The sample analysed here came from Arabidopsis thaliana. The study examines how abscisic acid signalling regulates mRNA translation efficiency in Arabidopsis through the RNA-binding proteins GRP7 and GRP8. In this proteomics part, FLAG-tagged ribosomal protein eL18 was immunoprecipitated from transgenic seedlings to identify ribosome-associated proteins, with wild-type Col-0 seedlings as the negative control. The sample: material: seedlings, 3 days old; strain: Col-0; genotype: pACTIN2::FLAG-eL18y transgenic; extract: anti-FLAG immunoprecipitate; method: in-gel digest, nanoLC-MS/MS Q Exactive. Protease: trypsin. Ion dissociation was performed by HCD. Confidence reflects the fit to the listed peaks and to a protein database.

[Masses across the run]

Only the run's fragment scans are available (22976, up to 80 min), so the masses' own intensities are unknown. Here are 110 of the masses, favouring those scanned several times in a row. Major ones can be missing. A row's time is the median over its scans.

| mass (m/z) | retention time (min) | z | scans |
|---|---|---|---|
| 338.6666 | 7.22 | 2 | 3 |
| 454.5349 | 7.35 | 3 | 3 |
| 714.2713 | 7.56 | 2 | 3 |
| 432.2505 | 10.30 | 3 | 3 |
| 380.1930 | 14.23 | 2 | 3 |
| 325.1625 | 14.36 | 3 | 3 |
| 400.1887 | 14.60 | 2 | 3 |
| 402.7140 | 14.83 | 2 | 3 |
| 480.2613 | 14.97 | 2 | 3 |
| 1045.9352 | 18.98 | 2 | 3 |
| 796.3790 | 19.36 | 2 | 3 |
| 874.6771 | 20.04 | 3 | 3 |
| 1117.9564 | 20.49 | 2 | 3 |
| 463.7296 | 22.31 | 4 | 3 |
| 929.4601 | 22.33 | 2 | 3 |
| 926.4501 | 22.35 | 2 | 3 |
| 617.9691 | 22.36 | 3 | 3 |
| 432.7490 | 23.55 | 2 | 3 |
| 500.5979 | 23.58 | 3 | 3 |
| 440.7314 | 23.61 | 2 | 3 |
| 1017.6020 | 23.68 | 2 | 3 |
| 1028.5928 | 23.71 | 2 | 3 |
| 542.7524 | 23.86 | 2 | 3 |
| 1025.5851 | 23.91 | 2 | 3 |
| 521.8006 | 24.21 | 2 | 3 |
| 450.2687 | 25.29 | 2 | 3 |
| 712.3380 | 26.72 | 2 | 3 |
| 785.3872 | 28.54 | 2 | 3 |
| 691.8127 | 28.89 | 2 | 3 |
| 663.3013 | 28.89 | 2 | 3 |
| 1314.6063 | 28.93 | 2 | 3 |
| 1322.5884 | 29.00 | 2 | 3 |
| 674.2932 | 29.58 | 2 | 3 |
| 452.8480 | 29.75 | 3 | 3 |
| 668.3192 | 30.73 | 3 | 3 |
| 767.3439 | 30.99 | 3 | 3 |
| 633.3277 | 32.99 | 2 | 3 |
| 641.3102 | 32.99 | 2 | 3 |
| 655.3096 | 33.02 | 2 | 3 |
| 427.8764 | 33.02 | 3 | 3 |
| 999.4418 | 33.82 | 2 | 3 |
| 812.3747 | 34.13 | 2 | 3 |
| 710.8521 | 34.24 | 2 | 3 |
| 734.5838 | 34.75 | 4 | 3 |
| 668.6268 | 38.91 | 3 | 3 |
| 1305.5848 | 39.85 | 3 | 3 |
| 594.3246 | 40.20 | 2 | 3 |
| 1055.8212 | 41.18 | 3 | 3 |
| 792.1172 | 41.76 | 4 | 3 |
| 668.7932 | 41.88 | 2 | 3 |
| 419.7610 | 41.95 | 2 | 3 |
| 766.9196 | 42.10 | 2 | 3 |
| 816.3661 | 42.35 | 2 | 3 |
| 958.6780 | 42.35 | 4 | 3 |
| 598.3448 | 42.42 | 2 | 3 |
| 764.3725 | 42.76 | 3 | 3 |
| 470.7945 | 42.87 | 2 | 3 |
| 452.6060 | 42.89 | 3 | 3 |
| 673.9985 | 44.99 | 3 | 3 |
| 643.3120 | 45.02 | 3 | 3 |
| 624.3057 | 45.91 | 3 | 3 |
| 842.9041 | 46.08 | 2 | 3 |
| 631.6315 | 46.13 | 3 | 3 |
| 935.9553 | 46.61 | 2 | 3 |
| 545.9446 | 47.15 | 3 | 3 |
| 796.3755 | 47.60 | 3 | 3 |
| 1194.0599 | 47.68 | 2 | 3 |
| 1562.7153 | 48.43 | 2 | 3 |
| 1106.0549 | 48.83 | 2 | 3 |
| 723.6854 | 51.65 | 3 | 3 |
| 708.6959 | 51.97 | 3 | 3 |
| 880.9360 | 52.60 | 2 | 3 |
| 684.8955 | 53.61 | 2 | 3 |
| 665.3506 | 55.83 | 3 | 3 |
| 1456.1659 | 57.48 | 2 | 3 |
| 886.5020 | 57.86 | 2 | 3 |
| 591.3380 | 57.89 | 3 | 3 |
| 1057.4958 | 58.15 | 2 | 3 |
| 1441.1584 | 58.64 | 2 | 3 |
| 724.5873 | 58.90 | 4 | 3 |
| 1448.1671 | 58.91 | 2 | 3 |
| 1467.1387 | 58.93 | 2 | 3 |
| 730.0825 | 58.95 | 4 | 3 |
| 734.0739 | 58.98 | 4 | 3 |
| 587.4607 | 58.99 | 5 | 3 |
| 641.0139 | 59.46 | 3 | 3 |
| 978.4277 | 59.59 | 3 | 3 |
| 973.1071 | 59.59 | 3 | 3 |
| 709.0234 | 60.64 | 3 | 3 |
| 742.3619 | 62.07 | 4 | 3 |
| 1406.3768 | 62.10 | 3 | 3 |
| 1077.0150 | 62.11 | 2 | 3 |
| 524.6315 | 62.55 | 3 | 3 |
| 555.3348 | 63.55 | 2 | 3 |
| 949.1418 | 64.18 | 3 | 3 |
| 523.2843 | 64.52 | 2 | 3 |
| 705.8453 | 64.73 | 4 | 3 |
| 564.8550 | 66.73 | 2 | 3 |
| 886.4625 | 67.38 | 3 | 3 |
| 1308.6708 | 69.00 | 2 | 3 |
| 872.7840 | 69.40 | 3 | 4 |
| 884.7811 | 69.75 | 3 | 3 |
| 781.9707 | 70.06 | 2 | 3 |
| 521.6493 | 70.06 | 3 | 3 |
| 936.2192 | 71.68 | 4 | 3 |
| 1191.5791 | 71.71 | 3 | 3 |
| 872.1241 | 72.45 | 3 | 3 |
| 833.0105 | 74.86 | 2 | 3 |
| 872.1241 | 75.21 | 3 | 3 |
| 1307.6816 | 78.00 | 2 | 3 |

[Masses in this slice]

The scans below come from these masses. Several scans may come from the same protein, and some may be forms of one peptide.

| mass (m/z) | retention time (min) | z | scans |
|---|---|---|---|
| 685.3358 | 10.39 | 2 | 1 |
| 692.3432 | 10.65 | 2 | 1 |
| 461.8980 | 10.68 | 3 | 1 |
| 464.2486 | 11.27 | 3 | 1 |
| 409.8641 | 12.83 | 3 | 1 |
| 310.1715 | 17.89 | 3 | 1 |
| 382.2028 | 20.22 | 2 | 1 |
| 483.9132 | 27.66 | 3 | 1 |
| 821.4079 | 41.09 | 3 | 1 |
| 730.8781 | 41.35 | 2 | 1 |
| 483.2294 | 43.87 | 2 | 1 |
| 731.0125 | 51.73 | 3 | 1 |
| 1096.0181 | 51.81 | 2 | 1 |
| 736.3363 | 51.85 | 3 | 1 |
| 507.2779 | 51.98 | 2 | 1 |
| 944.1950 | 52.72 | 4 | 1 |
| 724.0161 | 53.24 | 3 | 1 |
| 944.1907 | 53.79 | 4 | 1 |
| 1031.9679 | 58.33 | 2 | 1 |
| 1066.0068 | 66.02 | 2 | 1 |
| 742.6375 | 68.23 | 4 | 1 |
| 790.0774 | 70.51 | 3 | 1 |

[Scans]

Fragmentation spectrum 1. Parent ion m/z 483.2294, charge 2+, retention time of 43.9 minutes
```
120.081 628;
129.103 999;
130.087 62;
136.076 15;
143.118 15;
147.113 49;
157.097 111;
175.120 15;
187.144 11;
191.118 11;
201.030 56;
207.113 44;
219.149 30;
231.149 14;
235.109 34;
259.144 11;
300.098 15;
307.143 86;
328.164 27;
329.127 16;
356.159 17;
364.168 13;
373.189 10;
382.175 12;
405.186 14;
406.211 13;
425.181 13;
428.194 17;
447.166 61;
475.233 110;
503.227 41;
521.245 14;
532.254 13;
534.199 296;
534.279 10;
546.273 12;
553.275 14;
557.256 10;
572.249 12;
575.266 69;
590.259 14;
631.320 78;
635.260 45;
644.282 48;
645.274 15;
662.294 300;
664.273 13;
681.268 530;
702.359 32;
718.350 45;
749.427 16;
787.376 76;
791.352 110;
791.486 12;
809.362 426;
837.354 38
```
Fragment matches: y1 (175.120); y6 (809.362); y6++ (405.186); b6 (791.352); b5-NH3 (645.274)
Proposed peptide: RSRDM[+15.9949]ER, probability 25%; alternatively GVQ[+0.9840]STTSER, probability 5%; alternatively something unlisted, probability 70%
The evidence is split between these peptides.

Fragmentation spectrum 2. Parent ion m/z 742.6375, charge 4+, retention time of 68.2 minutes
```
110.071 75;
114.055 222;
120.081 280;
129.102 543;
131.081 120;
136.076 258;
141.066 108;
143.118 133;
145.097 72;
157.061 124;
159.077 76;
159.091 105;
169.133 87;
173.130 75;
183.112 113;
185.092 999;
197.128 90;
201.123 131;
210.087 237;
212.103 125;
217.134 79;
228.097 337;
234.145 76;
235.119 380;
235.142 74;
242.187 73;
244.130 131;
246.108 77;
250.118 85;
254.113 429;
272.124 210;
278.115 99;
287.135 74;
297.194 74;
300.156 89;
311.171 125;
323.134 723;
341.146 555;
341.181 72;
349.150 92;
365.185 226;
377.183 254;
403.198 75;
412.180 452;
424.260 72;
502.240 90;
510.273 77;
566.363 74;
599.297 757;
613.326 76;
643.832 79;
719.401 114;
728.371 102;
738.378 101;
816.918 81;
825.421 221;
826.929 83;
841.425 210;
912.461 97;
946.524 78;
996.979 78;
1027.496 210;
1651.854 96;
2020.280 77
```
Fragment matches: y2 (234.145); y3 (365.185); y4 (502.240); y5 (599.297); y5++ (300.156); y7 (841.425); y8 (912.461); y9 (1027.496); y13++ (728.371); y15++ (825.421); b1 (114.055); b2 (185.092); b3 (272.124); y1-H2O (129.102); b3-H2O (254.113); b4-H2O (341.146); b5-H2O (412.180); a3 (244.130); p-NH3++++ (738.378); int. AS-CO (131.081); int. AS-H2O (141.066); int. AS (159.077); int. VT-CO (173.130); int. VT-H2O (183.112); int. VT (201.123); int. ASS-H2O (228.097); int. PH (235.119); int. LK (242.187); int. ASS (246.108); int. NY-CO (250.118); int. NY (278.115); int. TAN (287.135); int. ANY (349.150); int. NYV (377.183); int. PPPFA (510.273); imm. H (110.071); imm. F (120.081); imm. Y (136.076)
Proposed peptide: [+42.0106]-AASSAVTANYVLKPPPFALDALEPHMSK, probability 90%
From: Superoxide dismutase [Fe] 1, chloroplastic (FSD1, P21276)

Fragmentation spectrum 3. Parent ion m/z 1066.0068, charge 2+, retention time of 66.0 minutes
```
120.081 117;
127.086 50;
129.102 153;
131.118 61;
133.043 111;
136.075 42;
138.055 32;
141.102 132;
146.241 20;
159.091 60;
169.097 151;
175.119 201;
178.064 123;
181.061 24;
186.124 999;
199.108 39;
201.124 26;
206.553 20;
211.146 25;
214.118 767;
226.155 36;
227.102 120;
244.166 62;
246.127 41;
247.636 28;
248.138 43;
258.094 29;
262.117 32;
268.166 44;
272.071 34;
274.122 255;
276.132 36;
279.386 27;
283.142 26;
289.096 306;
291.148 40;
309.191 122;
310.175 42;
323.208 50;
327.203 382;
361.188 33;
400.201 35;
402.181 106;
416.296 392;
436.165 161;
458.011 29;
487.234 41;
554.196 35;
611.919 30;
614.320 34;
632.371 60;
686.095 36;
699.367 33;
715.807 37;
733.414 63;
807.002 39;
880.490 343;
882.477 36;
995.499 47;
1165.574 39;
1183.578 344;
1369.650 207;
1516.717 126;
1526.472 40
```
Fragment matches: y1 (175.119); y3 (416.296); y5 (632.371); y6 (733.414); y7 (880.490); y8 (995.499); y10 (1183.578); y11 (1369.650); y12 (1516.717); b2 (214.118); b3 (327.203); b4 (487.234); y10-H2O (1165.574); b3-H2O (309.191); b3-NH3 (310.175); a2 (186.124); int. LC[+57.0215]-CO (246.127); int. QF-CO (248.138); int. LC[+57.0215] (274.122); int. QF (276.132); int. C[+57.0215]Q (289.096); int. LC[+57.0215]Q (402.181); int. C[+57.0215]QF (436.165); imm. F (120.081); imm. C(cam) (133.043); imm. W (159.091)
Proposed peptide: NVLC[+57.0215]QFWGMDFTTDKLR, probability 99%
From: Small ribosomal subunit protein eS1z (RPS3AA, Q9CAV0)

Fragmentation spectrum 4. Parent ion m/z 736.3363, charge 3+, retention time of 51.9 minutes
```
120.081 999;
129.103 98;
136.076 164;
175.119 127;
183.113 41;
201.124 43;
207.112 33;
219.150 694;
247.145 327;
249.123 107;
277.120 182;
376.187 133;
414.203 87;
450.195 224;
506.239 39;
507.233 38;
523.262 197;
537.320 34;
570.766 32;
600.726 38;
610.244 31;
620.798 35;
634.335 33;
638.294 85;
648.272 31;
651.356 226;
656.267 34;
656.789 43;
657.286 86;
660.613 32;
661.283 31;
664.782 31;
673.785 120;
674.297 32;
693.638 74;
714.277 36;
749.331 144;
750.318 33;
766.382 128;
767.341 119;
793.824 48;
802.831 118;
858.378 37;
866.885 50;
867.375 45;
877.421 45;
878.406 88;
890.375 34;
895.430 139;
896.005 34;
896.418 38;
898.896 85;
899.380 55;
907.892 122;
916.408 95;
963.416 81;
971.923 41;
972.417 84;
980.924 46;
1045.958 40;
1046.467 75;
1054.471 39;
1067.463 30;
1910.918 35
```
Fragment matches: y4 (537.320); y5 (651.356); y6 (766.382); y7 (895.430); y9 (1067.463); y15++ (866.885); y16++ (916.408); y17++ (980.924); y18++ (1054.471); b2 (247.145); b3 (376.187); b8 (899.380); y1-H2O (129.103); y5-NH3 (634.335); y7-H2O (877.421); y7-NH3 (878.406); y15-NH3++ (858.378); y16-NH3++ (907.892); y17-H2O++ (971.923); y17-NH3++ (972.417); y18-NH3++ (1045.958); a2 (219.150); int. SL-H2O (183.113); int. SL (201.124); int. FE-CO (249.123); int. FE (277.120); imm. F (120.081); imm. Y (136.076); y18-NH3++ 13C (1046.467)
Proposed peptide: VFEVSLADLQGDEDNAYRK + a calcium ion in place of two protons (+37.947 Da) (site open), probability 90%
From: Small ribosomal subunit protein eS1z (RPS3AA, Q9CAV0)

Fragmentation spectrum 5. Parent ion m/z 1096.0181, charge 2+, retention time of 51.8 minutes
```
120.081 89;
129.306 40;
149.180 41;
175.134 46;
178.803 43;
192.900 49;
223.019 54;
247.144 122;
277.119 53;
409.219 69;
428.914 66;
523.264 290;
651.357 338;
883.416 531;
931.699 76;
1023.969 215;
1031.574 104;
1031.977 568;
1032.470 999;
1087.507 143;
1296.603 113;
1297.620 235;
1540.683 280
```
Fragment matches: y5 (651.357); b2 (247.144); b8 (883.416); b12 (1296.603); b14 (1540.683); p-NH3++ (1087.507); imm. F (120.081)
Proposed peptide: VFEVSLADLQGDEDNAYRK, carrying a sodium ion in place of a proton (+21.982 Da) at an undetermined site, probability 40%; alternatively something unlisted, probability 60%
From: Small ribosomal subunit protein eS1z (RPS3AA, Q9CAV0), if the peptide is right

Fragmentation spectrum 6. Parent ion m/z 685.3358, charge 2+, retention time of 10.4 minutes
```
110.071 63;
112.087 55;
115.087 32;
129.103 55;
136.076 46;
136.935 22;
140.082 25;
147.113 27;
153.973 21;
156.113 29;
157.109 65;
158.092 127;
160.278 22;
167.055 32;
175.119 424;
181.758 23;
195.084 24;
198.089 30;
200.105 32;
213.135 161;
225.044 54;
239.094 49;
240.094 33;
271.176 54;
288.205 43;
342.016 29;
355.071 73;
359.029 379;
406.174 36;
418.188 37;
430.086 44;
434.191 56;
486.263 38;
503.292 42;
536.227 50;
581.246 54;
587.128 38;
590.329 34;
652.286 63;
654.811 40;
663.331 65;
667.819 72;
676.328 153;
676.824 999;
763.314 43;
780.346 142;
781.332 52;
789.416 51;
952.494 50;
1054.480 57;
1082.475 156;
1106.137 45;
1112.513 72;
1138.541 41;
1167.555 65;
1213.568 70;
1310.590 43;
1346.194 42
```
Fragment matches: y1 (175.119); y2 (288.205); y4 (503.292); y5 (590.329); y7 (789.416); y8 (952.494); y9 (1112.513); y10 (1213.568); b3 (418.188); b4 (581.246); b5 (652.286); b6 (780.346); b7++ (434.191); b9 (1082.475); y1-H2O (157.109); y1-NH3 (158.092); y2-NH3 (271.176); y4-NH3 (486.263); b6-NH3 (763.314); a9 (1054.480); p-H2O++ (676.328); p-NH3++ (676.824); int. AQ (200.105); imm. R-NH3 (112.087); imm. Y (136.076)
Proposed peptide: RTC[+57.0215]YAQSSQIR, probability 99%
From: Small ribosomal subunit protein eS1z (RPS3AA, Q9CAV0) (or a close relative)

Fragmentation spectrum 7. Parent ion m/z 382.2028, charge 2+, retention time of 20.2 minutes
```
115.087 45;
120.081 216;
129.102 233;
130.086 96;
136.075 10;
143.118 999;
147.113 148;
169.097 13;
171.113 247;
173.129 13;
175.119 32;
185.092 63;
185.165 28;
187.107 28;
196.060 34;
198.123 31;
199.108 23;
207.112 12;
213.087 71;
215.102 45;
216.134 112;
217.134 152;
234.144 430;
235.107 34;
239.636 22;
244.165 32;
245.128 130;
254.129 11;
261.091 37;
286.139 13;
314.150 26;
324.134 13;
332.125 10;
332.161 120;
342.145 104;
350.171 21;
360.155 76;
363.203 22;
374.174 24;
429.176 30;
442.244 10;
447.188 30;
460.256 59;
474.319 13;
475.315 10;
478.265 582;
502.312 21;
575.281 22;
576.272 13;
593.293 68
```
Fragment matches: no assignments
Proposed peptide: unidentified

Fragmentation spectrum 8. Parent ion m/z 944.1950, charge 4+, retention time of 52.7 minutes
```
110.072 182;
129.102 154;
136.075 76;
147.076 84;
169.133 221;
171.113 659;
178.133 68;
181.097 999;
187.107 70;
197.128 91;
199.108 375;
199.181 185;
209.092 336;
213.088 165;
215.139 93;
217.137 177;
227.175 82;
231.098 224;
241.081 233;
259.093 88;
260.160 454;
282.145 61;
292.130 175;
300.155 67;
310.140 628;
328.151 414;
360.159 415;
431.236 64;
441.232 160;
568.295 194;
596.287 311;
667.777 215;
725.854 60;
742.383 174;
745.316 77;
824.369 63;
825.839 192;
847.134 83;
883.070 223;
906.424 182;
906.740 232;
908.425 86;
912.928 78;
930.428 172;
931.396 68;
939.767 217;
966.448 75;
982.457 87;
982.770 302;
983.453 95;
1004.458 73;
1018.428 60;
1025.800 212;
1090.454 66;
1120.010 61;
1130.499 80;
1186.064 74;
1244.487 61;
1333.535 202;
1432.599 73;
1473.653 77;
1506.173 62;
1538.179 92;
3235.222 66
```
Fragment matches: y2 (147.076); y3 (260.160); b3 (360.159); b5 (596.287); b8 (931.396); b9 (1018.428); b12 (1333.535); b13 (1432.599); b14++ (745.316); b17++ (908.425); a2 (217.137); int. AVE-H2O (282.145); int. AVE (300.155); int. EPT-H2O (310.140); int. EPT (328.151); int. PTEI (441.232); imm. H (110.072); imm. Y (136.075)
Proposed peptide: LMDVHGDYSAEDVGVKVDRPADEM[+15.9949]AVEEPTEIIGA, probability 90%
From: Small ribosomal subunit protein eS1z (RPS3AA, Q9CAV0)

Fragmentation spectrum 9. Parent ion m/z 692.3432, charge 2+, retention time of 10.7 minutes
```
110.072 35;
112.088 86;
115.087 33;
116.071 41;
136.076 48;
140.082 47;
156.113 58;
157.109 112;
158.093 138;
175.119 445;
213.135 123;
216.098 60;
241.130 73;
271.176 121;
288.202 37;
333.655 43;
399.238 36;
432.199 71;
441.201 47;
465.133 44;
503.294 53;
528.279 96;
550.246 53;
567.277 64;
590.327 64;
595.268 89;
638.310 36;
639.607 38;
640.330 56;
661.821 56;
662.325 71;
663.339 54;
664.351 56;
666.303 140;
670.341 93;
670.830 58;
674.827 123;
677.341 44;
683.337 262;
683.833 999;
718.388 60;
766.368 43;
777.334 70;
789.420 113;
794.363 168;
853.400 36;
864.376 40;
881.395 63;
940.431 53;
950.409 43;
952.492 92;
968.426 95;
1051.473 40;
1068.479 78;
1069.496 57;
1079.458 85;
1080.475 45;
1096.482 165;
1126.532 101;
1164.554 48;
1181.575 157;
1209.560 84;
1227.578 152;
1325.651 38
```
Against scan 6, this peptide measures about 14.01 Da heavier. The peaks in common include scan 6's y1, y2, y4, y5, y7 and y8. Moved by the same mass, divided by the ion's charge: scan 6's b3 to 432.199, b4 to 595.268, b5 to 666.303, b6 to 794.363, b7++ to 441.201.
Fragment matches: y1 (175.119); y2 (288.202); y4 (503.294); y5 (590.327); y6 (718.388); y7 (789.420); y8 (952.492); y9 (1126.532); y10 (1227.578); b3 (432.199); b4 (595.268); b5 (666.303); b5++ (333.655); b6 (794.363); b7 (881.395); b7++ (441.201); b8 (968.426); b9 (1096.482); b10 (1209.560); y1-H2O (157.109); y1-NH3 (158.093); y2-NH3 (271.176); y3-NH3 (399.238); b2-NH3 (241.130); b6-NH3 (777.334); b7-NH3 (864.376); b8-H2O (950.409); b9-NH3 (1079.458); a5 (638.310); a6 (766.368); a7 (853.400); a8 (940.431); a10 (1181.575); p-H2O++ (683.337); p-NH3++ (683.833); int. QS (216.098); imm. R-NH3 (112.088); imm. Y (136.076)
Proposed peptide: RTC[+71.0371]YAQSSQIR, probability 90%
From: Small ribosomal subunit protein eS1z (RPS3AA, Q9CAV0) (or a close relative)

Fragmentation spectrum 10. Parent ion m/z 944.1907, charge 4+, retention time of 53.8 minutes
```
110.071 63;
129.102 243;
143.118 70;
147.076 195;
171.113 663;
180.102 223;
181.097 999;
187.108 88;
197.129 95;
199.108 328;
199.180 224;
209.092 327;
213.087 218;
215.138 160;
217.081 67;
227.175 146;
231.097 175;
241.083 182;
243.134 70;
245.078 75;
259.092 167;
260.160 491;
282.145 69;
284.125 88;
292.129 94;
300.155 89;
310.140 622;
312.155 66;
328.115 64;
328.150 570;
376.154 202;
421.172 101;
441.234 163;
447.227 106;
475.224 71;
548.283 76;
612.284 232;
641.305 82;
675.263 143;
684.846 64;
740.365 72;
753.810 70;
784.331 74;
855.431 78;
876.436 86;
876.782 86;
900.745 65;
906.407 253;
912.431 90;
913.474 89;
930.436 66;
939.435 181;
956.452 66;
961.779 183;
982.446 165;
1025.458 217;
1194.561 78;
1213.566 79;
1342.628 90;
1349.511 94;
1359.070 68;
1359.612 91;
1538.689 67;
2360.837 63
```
Fragment matches: y2 (147.076); y3 (260.160); b3 (376.154); b4 (475.224); b5 (612.284); b7 (784.331); b12 (1349.511); b12++ (675.263); b25+++ (906.407); b26+++ (939.435); b27+++ (982.446); b28+++ (1025.458); b2-CH4SO (197.129); b3-CH4SO (312.155); b5-CH4SO (548.283); a4 (447.227); int. AVE-H2O (282.145); int. PAD (284.125); int. AVE (300.155); int. EPT-H2O (310.140); int. EPT (328.150); int. PTEI (441.234); imm. H (110.071)
Proposed peptide: LM[+15.9949]DVHGDYSAEDVGVKVDRPADEMAVEEPTEIIGA, probability 90%
From: Small ribosomal subunit protein eS1z (RPS3AA, Q9CAV0)

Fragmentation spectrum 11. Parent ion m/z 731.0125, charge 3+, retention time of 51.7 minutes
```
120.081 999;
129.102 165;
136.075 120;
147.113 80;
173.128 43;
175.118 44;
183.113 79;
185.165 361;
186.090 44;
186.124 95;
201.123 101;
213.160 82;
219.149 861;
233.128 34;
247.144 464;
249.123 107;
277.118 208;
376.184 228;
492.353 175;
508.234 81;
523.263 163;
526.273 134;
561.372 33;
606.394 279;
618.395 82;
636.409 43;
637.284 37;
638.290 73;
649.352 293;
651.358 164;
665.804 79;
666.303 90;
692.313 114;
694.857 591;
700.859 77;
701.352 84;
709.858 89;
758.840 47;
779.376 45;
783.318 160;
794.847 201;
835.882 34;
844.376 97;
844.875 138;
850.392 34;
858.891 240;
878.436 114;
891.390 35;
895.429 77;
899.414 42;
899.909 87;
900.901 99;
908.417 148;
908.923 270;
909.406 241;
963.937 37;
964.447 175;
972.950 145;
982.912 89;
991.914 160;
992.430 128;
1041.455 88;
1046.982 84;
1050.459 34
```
Fragment matches: y1 (147.113); y5 (651.358); y7 (895.429); y11++ (665.804); y13++ (758.840); y15++ (858.891); y16++ (908.417); y17++ (972.950); b2 (247.144); b3 (376.184); y1-H2O (129.102); y16-H2O++ (899.414); y16-NH3++ (899.909); y17-H2O++ (963.937); y17-NH3++ (964.447); a2 (219.149); int. SL-CO (173.128); int. SL-H2O (183.113); int. SL (201.123); int. FE-CO (249.123); int. FE (277.118); imm. F (120.081); imm. Y (136.075); y11++ 13C (666.303); y16++ 13C (908.923)
Proposed peptide: VFEVSLADLQGDEDNAYRK with a sodium ion in place of a proton (+21.982 Da); the site is not settled, probability 40%; alternatively something unlisted, probability 60%
From: Small ribosomal subunit protein eS1z (RPS3AA, Q9CAV0), if the peptide is right

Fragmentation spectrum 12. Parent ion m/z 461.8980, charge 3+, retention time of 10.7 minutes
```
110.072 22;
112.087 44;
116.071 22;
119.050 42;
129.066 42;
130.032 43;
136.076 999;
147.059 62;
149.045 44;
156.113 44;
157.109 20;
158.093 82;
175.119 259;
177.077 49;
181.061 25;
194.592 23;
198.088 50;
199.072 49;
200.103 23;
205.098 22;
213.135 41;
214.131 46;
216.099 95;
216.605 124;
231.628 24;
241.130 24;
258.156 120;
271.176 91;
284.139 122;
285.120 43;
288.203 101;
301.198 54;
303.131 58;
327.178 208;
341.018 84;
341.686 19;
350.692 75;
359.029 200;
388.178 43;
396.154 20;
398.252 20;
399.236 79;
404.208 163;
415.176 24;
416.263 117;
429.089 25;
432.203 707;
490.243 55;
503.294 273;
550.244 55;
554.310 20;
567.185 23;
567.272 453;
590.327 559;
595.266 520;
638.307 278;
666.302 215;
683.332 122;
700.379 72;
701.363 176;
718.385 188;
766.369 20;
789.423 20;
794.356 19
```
The same neutral mass as scan 9, in a different charge state and at about the same time. The peaks in common include that scan's b5, b6, y1, y2, y4, y5, y6 and y7.
Fragment matches: y1 (175.119); y2 (288.203); y3 (416.263); y4 (503.294); y5 (590.327); y6 (718.385); y7 (789.423); b2 (258.156); b3 (432.203); b3++ (216.605); b4 (595.266); b5 (666.302); b6 (794.356); y1-H2O (157.109); y1-NH3 (158.093); y2-NH3 (271.176); y3-H2O (398.252); y3-NH3 (399.236); y6-H2O (700.379); y6-NH3 (701.363); y6-H2O++ (350.692); b2-NH3 (241.130); b3-NH3 (415.176); a3 (404.208); a4 (567.272); a5 (638.307); a6 (766.369); int. QS-H2O (198.088); int. AQ (200.103); int. QS (216.099); int. QSS-H2O (285.120); int. QSS (303.131); imm. R-NH3 (112.087); imm. Y (136.076)
Proposed peptide: RTC[+71.0371]YAQSSQIR, probability 90%
From: Small ribosomal subunit protein eS1z (RPS3AA, Q9CAV0) (or a close relative)

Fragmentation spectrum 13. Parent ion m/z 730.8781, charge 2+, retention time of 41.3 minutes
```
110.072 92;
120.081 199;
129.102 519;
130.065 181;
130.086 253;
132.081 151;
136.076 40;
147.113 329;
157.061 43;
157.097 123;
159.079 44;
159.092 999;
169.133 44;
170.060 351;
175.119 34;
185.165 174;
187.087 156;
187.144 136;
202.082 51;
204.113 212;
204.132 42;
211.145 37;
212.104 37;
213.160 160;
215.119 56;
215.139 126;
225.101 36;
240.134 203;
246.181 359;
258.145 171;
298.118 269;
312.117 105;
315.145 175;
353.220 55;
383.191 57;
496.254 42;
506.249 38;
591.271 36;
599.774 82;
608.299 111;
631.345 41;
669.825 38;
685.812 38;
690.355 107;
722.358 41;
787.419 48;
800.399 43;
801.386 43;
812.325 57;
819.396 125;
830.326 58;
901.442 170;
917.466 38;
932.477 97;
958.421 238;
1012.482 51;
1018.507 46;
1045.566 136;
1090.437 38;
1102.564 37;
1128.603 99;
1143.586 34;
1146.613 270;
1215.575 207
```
Fragment matches: y1 (147.113); y2 (246.181); y3 (383.191); y6 (690.355); y7 (819.396); y8 (932.477); y9 (1045.566); y10 (1146.613); b2 (315.145); b10 (1215.575); y1-H2O (129.102); y1-NH3 (130.086); y7-H2O (801.386); y10-H2O (1128.603); b2-NH3 (298.118); b10-NH3++ (599.774); int. TL-CO (187.144); int. TL (215.139); imm. H (110.072); imm. W (159.092)
Proposed peptide: WQTLIEAHVDVK + a sodium ion in place of a proton (+21.982 Da) (site open), probability 90%
From: Small ribosomal subunit protein eS1z (RPS3AA, Q9CAV0) (or a close relative)

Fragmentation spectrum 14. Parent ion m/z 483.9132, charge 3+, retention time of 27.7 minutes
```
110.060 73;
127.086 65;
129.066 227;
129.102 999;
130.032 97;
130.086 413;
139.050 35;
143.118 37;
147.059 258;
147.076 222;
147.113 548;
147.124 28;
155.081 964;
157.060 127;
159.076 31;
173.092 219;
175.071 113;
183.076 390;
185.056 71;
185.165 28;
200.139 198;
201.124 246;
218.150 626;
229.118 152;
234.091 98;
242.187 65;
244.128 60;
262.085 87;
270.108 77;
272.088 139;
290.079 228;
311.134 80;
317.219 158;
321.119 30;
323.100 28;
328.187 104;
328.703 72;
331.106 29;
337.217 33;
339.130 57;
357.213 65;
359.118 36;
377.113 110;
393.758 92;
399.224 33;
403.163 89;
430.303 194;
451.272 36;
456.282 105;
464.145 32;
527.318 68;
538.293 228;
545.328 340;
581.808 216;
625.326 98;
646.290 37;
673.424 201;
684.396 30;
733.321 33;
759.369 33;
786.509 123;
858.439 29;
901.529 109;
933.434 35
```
Fragment matches: y1 (147.113); y2 (218.150); y3 (317.219); y4 (430.303); y5 (545.328); y6 (673.424); y6++ (337.217); y7 (786.509); y7++ (393.758); y8 (901.529); y8++ (451.272); y9++ (538.293); y10++ (581.808); y11++ (625.326); y1-H2O (129.102); y1-NH3 (130.086); y2-H2O (200.139); y2-NH3 (201.124); y5-H2O (527.318); y6-NH3++ (328.703); b2-H2O (183.076); b3-H2O (270.108); a2 (173.092); int. SS-CO (147.076); int. SS-H2O (157.060); int. AS (159.076); int. SS (175.071); int. DL (229.118); int. SC[+71.0371]-CO (234.091); int. LK (242.187); int. KD (244.128); int. SC[+71.0371] (262.085); int. C[+71.0371]D (290.079); int. DLV (328.187); int. DLK (357.213); int. SC[+71.0371]D (377.113); int. DLVA (399.224); int. C[+71.0371]DL (403.163); int. KDLV (456.282); int. SSC[+71.0371]D (464.145)
Proposed peptide: EASSC[+71.0371]DLKDLVAK, probability 90%
From: Small ribosomal subunit protein eS1z (RPS3AA, Q9CAV0)

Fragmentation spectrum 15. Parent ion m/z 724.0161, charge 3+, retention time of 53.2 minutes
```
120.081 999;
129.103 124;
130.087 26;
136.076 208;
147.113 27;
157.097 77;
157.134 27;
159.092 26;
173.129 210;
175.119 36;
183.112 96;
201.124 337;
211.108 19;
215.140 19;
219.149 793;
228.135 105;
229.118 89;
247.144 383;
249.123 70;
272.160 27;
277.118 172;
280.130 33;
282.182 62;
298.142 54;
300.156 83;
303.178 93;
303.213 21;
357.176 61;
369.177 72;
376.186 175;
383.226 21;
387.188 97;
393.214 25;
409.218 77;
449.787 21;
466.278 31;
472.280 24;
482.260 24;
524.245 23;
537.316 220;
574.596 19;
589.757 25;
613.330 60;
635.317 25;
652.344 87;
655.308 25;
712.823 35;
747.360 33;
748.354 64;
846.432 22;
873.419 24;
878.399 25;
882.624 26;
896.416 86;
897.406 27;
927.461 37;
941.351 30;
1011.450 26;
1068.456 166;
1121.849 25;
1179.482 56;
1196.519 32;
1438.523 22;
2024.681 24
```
Relative to scan 4, this peptide measures about 36.96 Da lighter. The peaks in common include that scan's b2, b3 and y4.
Fragment matches: y1 (147.113); y2 (303.213); y3 (466.278); y4 (537.316); y5 (652.344); y7 (896.416); y8 (1011.450); y9 (1068.456); y10 (1196.519); y11++ (655.308); y12++ (712.823); b2 (247.144); b3 (376.186); y1-H2O (129.103); y1-NH3 (130.087); y5-NH3 (635.317); y7-H2O (878.399); y10-NH3 (1179.482); y10-H2O++ (589.757); a2 (219.149); int. SL-CO (173.129); int. SL-H2O (183.112); int. SL (201.124); int. EV-H2O (211.108); int. EV (229.118); int. FE-CO (249.123); int. SLA (272.160); int. FE (277.118); int. LAD (300.156); int. DLQ (357.176); int. SLAD (387.188); imm. F (120.081); imm. Y (136.076)
Proposed peptide: VFEVSLADLQGDEDN[+0.9840]AYRK, probability 99%
From: Small ribosomal subunit protein eS1z (RPS3AA, Q9CAV0)

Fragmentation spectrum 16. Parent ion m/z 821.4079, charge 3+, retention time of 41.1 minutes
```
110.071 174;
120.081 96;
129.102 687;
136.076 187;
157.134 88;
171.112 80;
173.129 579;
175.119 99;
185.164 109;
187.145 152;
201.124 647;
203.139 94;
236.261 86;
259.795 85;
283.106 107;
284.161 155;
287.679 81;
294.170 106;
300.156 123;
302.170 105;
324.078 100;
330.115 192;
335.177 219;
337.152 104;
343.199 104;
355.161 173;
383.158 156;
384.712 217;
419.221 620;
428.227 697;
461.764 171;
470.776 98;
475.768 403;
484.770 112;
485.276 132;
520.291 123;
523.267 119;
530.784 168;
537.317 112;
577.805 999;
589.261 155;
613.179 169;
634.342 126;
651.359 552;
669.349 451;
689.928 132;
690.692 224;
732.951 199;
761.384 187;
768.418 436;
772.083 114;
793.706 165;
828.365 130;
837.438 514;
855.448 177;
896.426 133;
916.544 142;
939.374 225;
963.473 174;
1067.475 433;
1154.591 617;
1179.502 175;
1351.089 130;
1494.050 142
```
Against scan 4, this peptide measures about 255.21 Da heavier. The peaks in common include that scan's y4, y5 and y9. Moved by the same mass: that scan's b8 to 1154.591 (b10 here).
Fragment matches: y4 (537.317); y5 (651.359); y9 (1067.475); b2 (294.170); b5 (669.349); b5++ (335.177); b6 (768.418); b6++ (384.712); b7 (855.448); b7++ (428.227); b8++ (484.770); b9++ (520.291); b10 (1154.591); b10++ (577.805); b11++ (634.342); y1-H2O (129.102); y10-H2O++ (589.261); b7-H2O (837.438); b7-H2O++ (419.221); b8-H2O++ (475.768); int. SL-CO (173.129); int. SL (201.124); int. LAD (300.156); imm. H (110.071); imm. F (120.081); imm. Y (136.076); b8++ 13C (485.276)
Proposed peptide: HRVFEVSLADLQGDEDNAYRK, probability 99%
From: Small ribosomal subunit protein eS1z (RPS3AA, Q9CAV0)

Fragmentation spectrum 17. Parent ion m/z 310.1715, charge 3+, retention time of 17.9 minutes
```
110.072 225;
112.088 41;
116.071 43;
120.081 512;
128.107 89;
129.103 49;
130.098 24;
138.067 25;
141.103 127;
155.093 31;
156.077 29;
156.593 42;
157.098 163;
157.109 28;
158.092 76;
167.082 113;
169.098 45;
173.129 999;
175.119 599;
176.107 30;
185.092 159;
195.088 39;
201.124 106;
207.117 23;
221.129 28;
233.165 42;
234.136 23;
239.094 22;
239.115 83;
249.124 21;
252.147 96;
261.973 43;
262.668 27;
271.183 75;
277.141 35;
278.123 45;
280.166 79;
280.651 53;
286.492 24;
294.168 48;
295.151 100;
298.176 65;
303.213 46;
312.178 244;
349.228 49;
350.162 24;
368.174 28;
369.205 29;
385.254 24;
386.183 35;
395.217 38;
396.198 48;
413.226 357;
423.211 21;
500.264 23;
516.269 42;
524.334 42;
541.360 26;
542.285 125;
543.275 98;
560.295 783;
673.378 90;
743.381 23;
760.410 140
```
Fragment matches: y1 (175.119); y2 (312.178); y2++ (156.593); y3 (413.226); y3++ (207.117); y4 (560.295); y4++ (280.651); y5 (673.378); y6 (760.410); y7+++ (286.492); b2 (169.098); y1-H2O (157.109); y1-NH3 (158.092); y2-H2O (294.168); y2-NH3 (295.151); y3-H2O (395.217); y3-NH3 (396.198); y4-H2O (542.285); y6-NH3 (743.381); a2 (141.103); int. PS-CO (157.098); int. PS-H2O (167.082); int. SI-CO (173.129); int. PS (185.092); int. SI (201.124); int. FT-CO (221.129); int. TH (239.115); int. FT (249.124); int. PSI-H2O (280.166); int. PSI (298.176); int. FTH-H2O (368.174); int. FTH (386.183); imm. H (110.072); imm. R-NH3 (112.088); imm. F (120.081)
Proposed peptide: APSIFTHR, probability 99%
From: Small ribosomal subunit protein eS1z (RPS3AA, Q9CAV0)

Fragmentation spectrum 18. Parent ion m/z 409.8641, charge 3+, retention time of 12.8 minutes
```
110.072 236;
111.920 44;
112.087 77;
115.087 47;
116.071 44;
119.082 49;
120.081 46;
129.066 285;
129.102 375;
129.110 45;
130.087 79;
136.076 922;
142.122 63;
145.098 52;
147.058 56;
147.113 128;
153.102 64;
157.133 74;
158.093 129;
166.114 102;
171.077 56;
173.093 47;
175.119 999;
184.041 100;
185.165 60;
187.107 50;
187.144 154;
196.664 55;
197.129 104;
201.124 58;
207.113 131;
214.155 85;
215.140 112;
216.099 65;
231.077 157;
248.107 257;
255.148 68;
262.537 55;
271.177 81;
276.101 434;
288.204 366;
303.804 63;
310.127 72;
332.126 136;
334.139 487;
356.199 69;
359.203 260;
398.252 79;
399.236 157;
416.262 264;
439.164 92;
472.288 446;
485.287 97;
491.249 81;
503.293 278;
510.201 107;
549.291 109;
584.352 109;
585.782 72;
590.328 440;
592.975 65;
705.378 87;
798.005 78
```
Against scan 9, the neutral mass is about 156.10 Da lighter. Shared peaks include scan 9's y1, y2, y4 and y5. Shifted by that mass: that scan's b3 to 276.101 (b2 here), b4 to 439.164 (b3 here), b5 to 510.201 (b4 here).
Fragment matches: y1 (175.119); y2 (288.204); y3 (416.262); y4 (503.293); y5 (590.328); b2 (276.101); b3 (439.164); b4 (510.201); y1-NH3 (158.093); y2-NH3 (271.177); y3-H2O (398.252); y3-NH3 (399.236); y4-H2O (485.287); a2 (248.107); int. QS (216.099); imm. R-NH3 (112.087); imm. Y (136.076)
Proposed peptide: TC[+71.0371]YAQSSQIR, probability 70%; alternatively something unlisted, probability 30%
From: Small ribosomal subunit protein eS1z (RPS3AA, Q9CAV0) (or a close relative), if the peptide is right

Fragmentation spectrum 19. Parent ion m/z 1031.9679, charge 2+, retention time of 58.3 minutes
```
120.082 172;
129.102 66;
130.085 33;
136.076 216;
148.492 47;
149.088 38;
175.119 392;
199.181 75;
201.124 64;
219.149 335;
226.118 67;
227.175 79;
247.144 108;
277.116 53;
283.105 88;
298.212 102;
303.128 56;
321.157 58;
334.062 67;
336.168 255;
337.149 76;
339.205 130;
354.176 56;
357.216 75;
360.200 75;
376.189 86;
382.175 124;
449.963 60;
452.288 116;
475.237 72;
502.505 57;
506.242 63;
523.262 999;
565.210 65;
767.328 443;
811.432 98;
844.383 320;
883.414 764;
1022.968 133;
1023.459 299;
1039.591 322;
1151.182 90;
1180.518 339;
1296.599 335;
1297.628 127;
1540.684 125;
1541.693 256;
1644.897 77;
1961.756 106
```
Fragment matches: y1 (175.119); y4 (523.262); y6 (767.328); y10 (1180.518); y15++ (844.383); b2 (247.144); b3 (376.189); b8 (883.414); b12 (1296.599); b14 (1540.684); y2-NH3 (321.157); y4-NH3 (506.242); a2 (219.149); p-H2O++ (1022.968); p-NH3++ (1023.459); int. SL (201.124); int. FE (277.116); imm. F (120.082); imm. Y (136.076)
Proposed peptide: VFEVSLADLQGDEDNAYR with a sodium ion in place of a proton (+21.982 Da) (unlocalised), probability 35%; alternatively something unlisted, probability 65%
From: Small ribosomal subunit protein eS1z (RPS3AA, Q9CAV0), if the peptide is right

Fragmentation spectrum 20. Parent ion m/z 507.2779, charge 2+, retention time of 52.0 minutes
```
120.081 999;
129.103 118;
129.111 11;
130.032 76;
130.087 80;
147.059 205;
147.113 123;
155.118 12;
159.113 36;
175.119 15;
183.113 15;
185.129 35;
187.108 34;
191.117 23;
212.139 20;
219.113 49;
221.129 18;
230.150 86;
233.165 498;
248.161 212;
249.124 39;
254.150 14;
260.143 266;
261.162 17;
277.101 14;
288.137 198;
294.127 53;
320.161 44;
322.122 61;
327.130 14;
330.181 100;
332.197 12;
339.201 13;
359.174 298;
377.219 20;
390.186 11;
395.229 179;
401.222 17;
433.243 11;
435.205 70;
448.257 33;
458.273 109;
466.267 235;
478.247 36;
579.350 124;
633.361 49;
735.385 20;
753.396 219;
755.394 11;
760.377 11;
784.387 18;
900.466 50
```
Fragment matches: y1 (147.113); y2 (248.161); y3 (395.229); y4 (466.267); y5 (579.350); y6 (753.396); y7 (900.466); b2 (261.162); b3 (435.205); y1-H2O (129.103); y1-NH3 (130.087); y2-H2O (230.150); y3-H2O (377.219); y4-H2O (448.257); y6-H2O (735.385); a2 (233.165); int. IA (185.129); int. AF-CO (191.117); int. AF (219.113); int. FT-CO (221.129); int. FT (249.124); int. C[+71.0371]I-CO (260.143); int. C[+71.0371]I (288.137); int. FC[+71.0371]-CO (294.127); int. AFT (320.161); int. FC[+71.0371] (322.122); int. IAF (332.197); int. C[+71.0371]IA (359.174); int. IAFT (433.243); imm. F (120.081)
Proposed peptide: LFC[+71.0371]IAFTK, probability 90%
From: Small ribosomal subunit protein eS1z (RPS3AA, Q9CAV0)

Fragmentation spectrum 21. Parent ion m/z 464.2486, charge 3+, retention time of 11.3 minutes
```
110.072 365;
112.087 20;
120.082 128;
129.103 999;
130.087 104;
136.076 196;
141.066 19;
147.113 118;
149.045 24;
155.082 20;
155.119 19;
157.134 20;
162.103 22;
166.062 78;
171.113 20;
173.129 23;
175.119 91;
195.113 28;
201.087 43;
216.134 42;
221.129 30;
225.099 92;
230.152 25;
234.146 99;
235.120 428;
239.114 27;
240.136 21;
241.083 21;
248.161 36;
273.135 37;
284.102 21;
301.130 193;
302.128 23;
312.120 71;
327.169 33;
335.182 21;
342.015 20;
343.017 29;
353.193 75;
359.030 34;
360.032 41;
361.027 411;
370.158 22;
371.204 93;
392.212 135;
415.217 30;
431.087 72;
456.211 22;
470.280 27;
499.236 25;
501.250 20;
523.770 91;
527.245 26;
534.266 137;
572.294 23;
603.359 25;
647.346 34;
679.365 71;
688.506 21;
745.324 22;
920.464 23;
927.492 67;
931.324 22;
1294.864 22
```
Fragment matches: y1 (147.113); y2 (248.161); y4 (392.212); y7 (679.365); y9 (927.492); b2 (230.152); b11++ (572.294); y1-H2O (129.103); y1-NH3 (130.087); y10-H2O++ (523.770); imm. H (110.072); imm. F (120.082)
Proposed peptide: TKPHTFSSISGTK, probability 85%; alternatively something unlisted, probability 15%
From: Prohibitin-3, mitochondrial (PHB3, O04331)

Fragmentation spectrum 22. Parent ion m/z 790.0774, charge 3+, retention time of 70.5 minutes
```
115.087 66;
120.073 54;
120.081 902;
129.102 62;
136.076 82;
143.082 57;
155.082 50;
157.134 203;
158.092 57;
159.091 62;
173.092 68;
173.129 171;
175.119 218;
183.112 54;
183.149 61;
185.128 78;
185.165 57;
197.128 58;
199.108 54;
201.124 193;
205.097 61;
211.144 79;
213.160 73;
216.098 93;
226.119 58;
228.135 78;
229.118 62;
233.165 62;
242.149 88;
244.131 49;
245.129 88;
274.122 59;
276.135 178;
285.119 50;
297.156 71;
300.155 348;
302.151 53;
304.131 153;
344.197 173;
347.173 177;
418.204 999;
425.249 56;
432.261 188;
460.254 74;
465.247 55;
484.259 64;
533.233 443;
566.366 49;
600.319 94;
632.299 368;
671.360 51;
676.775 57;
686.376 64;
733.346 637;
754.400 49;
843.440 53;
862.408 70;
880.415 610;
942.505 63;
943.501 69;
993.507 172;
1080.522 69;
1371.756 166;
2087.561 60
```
Fragment matches: y1 (175.119); y4 (418.204); y5 (533.233); y6 (632.299); y7 (733.346); y8 (880.415); y9 (993.507); y10 (1080.522); y14++ (754.400); b2 (143.082); b4 (347.173); b5 (460.254); y1-NH3 (158.092); y8-H2O (862.408); b7-H2O (600.319); b8-H2O (671.360); b10-H2O (843.440); b11-H2O (942.505); a2 (115.087); a5 (432.261); int. TA-H2O (155.082); int. TA (173.092); int. TV-CO (173.129); int. TV-H2O (183.112); int. VL-CO (185.165); int. TV (201.124); int. FG (205.097); int. VL (213.160); int. NT (216.098); int. TAA-H2O (226.119); int. LN (228.135); int. TAA (244.131); int. AFG (276.135); imm. F (120.081); b11-H2O 13C (943.501)
Proposed peptide: AAFGLGTAATVLNTSLFTVDGGER, probability 99%
From: Prohibitin-3, mitochondrial (PHB3, O04331)

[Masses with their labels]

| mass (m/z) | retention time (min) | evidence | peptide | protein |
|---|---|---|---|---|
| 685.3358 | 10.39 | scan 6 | RTC[+57.0215]YAQSSQIR | RPS3AA (or a close relative) |
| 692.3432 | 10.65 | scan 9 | RTC[+71.0371]YAQSSQIR | RPS3AA (or a close relative) |
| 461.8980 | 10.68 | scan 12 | RTC[+71.0371]YAQSSQIR | RPS3AA (or a close relative) |
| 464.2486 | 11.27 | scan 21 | TKPHTFSSISGTK | PHB3 |
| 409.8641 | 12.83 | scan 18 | TC[+71.0371]YAQSSQIR (uncertain) | RPS3AA (or a close relative), if the peptide is right |
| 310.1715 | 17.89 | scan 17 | APSIFTHR | RPS3AA |
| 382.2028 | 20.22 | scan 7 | unknown | - |
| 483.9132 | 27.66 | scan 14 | EASSC[+71.0371]DLKDLVAK | RPS3AA |
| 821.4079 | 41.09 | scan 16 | HRVFEVSLADLQGDEDNAYRK | RPS3AA |
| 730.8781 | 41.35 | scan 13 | WQTLIEAHVDVK with a sodium ion in place of a proton (+21.982 Da); the site is not settled | RPS3AA (or a close relative) |
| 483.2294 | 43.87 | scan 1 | RSRDM[+15.9949]ER (only a guess) | - |
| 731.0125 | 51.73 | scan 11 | VFEVSLADLQGDEDNAYRK, carrying a sodium ion in place of a proton (+21.982 Da) at an undetermined site (only a guess) | RPS3AA, if the peptide is right |
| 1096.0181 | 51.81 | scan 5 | VFEVSLADLQGDEDNAYRK with a sodium ion in place of a proton (+21.982 Da) (unlocalised) (only a guess) | RPS3AA, if the peptide is right |
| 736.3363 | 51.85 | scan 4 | VFEVSLADLQGDEDNAYRK + a calcium ion in place of two protons (+37.947 Da) (site open) | RPS3AA |
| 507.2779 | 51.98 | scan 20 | LFC[+71.0371]IAFTK | RPS3AA |
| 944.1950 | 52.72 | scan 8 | LMDVHGDYSAEDVGVKVDRPADEM[+15.9949]AVEEPTEIIGA | RPS3AA |
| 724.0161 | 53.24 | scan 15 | VFEVSLADLQGDEDN[+0.9840]AYRK | RPS3AA |
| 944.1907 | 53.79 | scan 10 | LM[+15.9949]DVHGDYSAEDVGVKVDRPADEMAVEEPTEIIGA | RPS3AA |
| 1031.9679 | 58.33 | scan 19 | VFEVSLADLQGDEDNAYR and a sodium ion in place of a proton (+21.982 Da), position not fixed by the fragments (only a guess) | RPS3AA, if the peptide is right |
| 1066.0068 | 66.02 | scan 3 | NVLC[+57.0215]QFWGMDFTTDKLR | RPS3AA |
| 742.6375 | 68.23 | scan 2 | [+42.0106]-AASSAVTANYVLKPPPFALDALEPHMSK | FSD1 |
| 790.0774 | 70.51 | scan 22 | AAFGLGTAATVLNTSLFTVDGGER | PHB3 |

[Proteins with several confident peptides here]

- Scans 3, 4, 6, 8, 9, 10, 12, 13, 14, 15, 16, 17 and 20: 9 peptides of Small ribosomal subunit protein eS1z (RPS3AA, Q9CAV0). These scans cover residues 34-41, 63-83, 95-111, 117-128, 137-144, 152-162, 175-187 and 228-262 of its 262 residues. 2 of the peptides could also come from a close relative. Scans 5, 11, 18 and 19 may belong here too.
- Scans 21 and 22: 2 peptides of Prohibitin-3, mitochondrial (PHB3, O04331). These scans cover residues 17-40 and 76-88 of its 277 residues.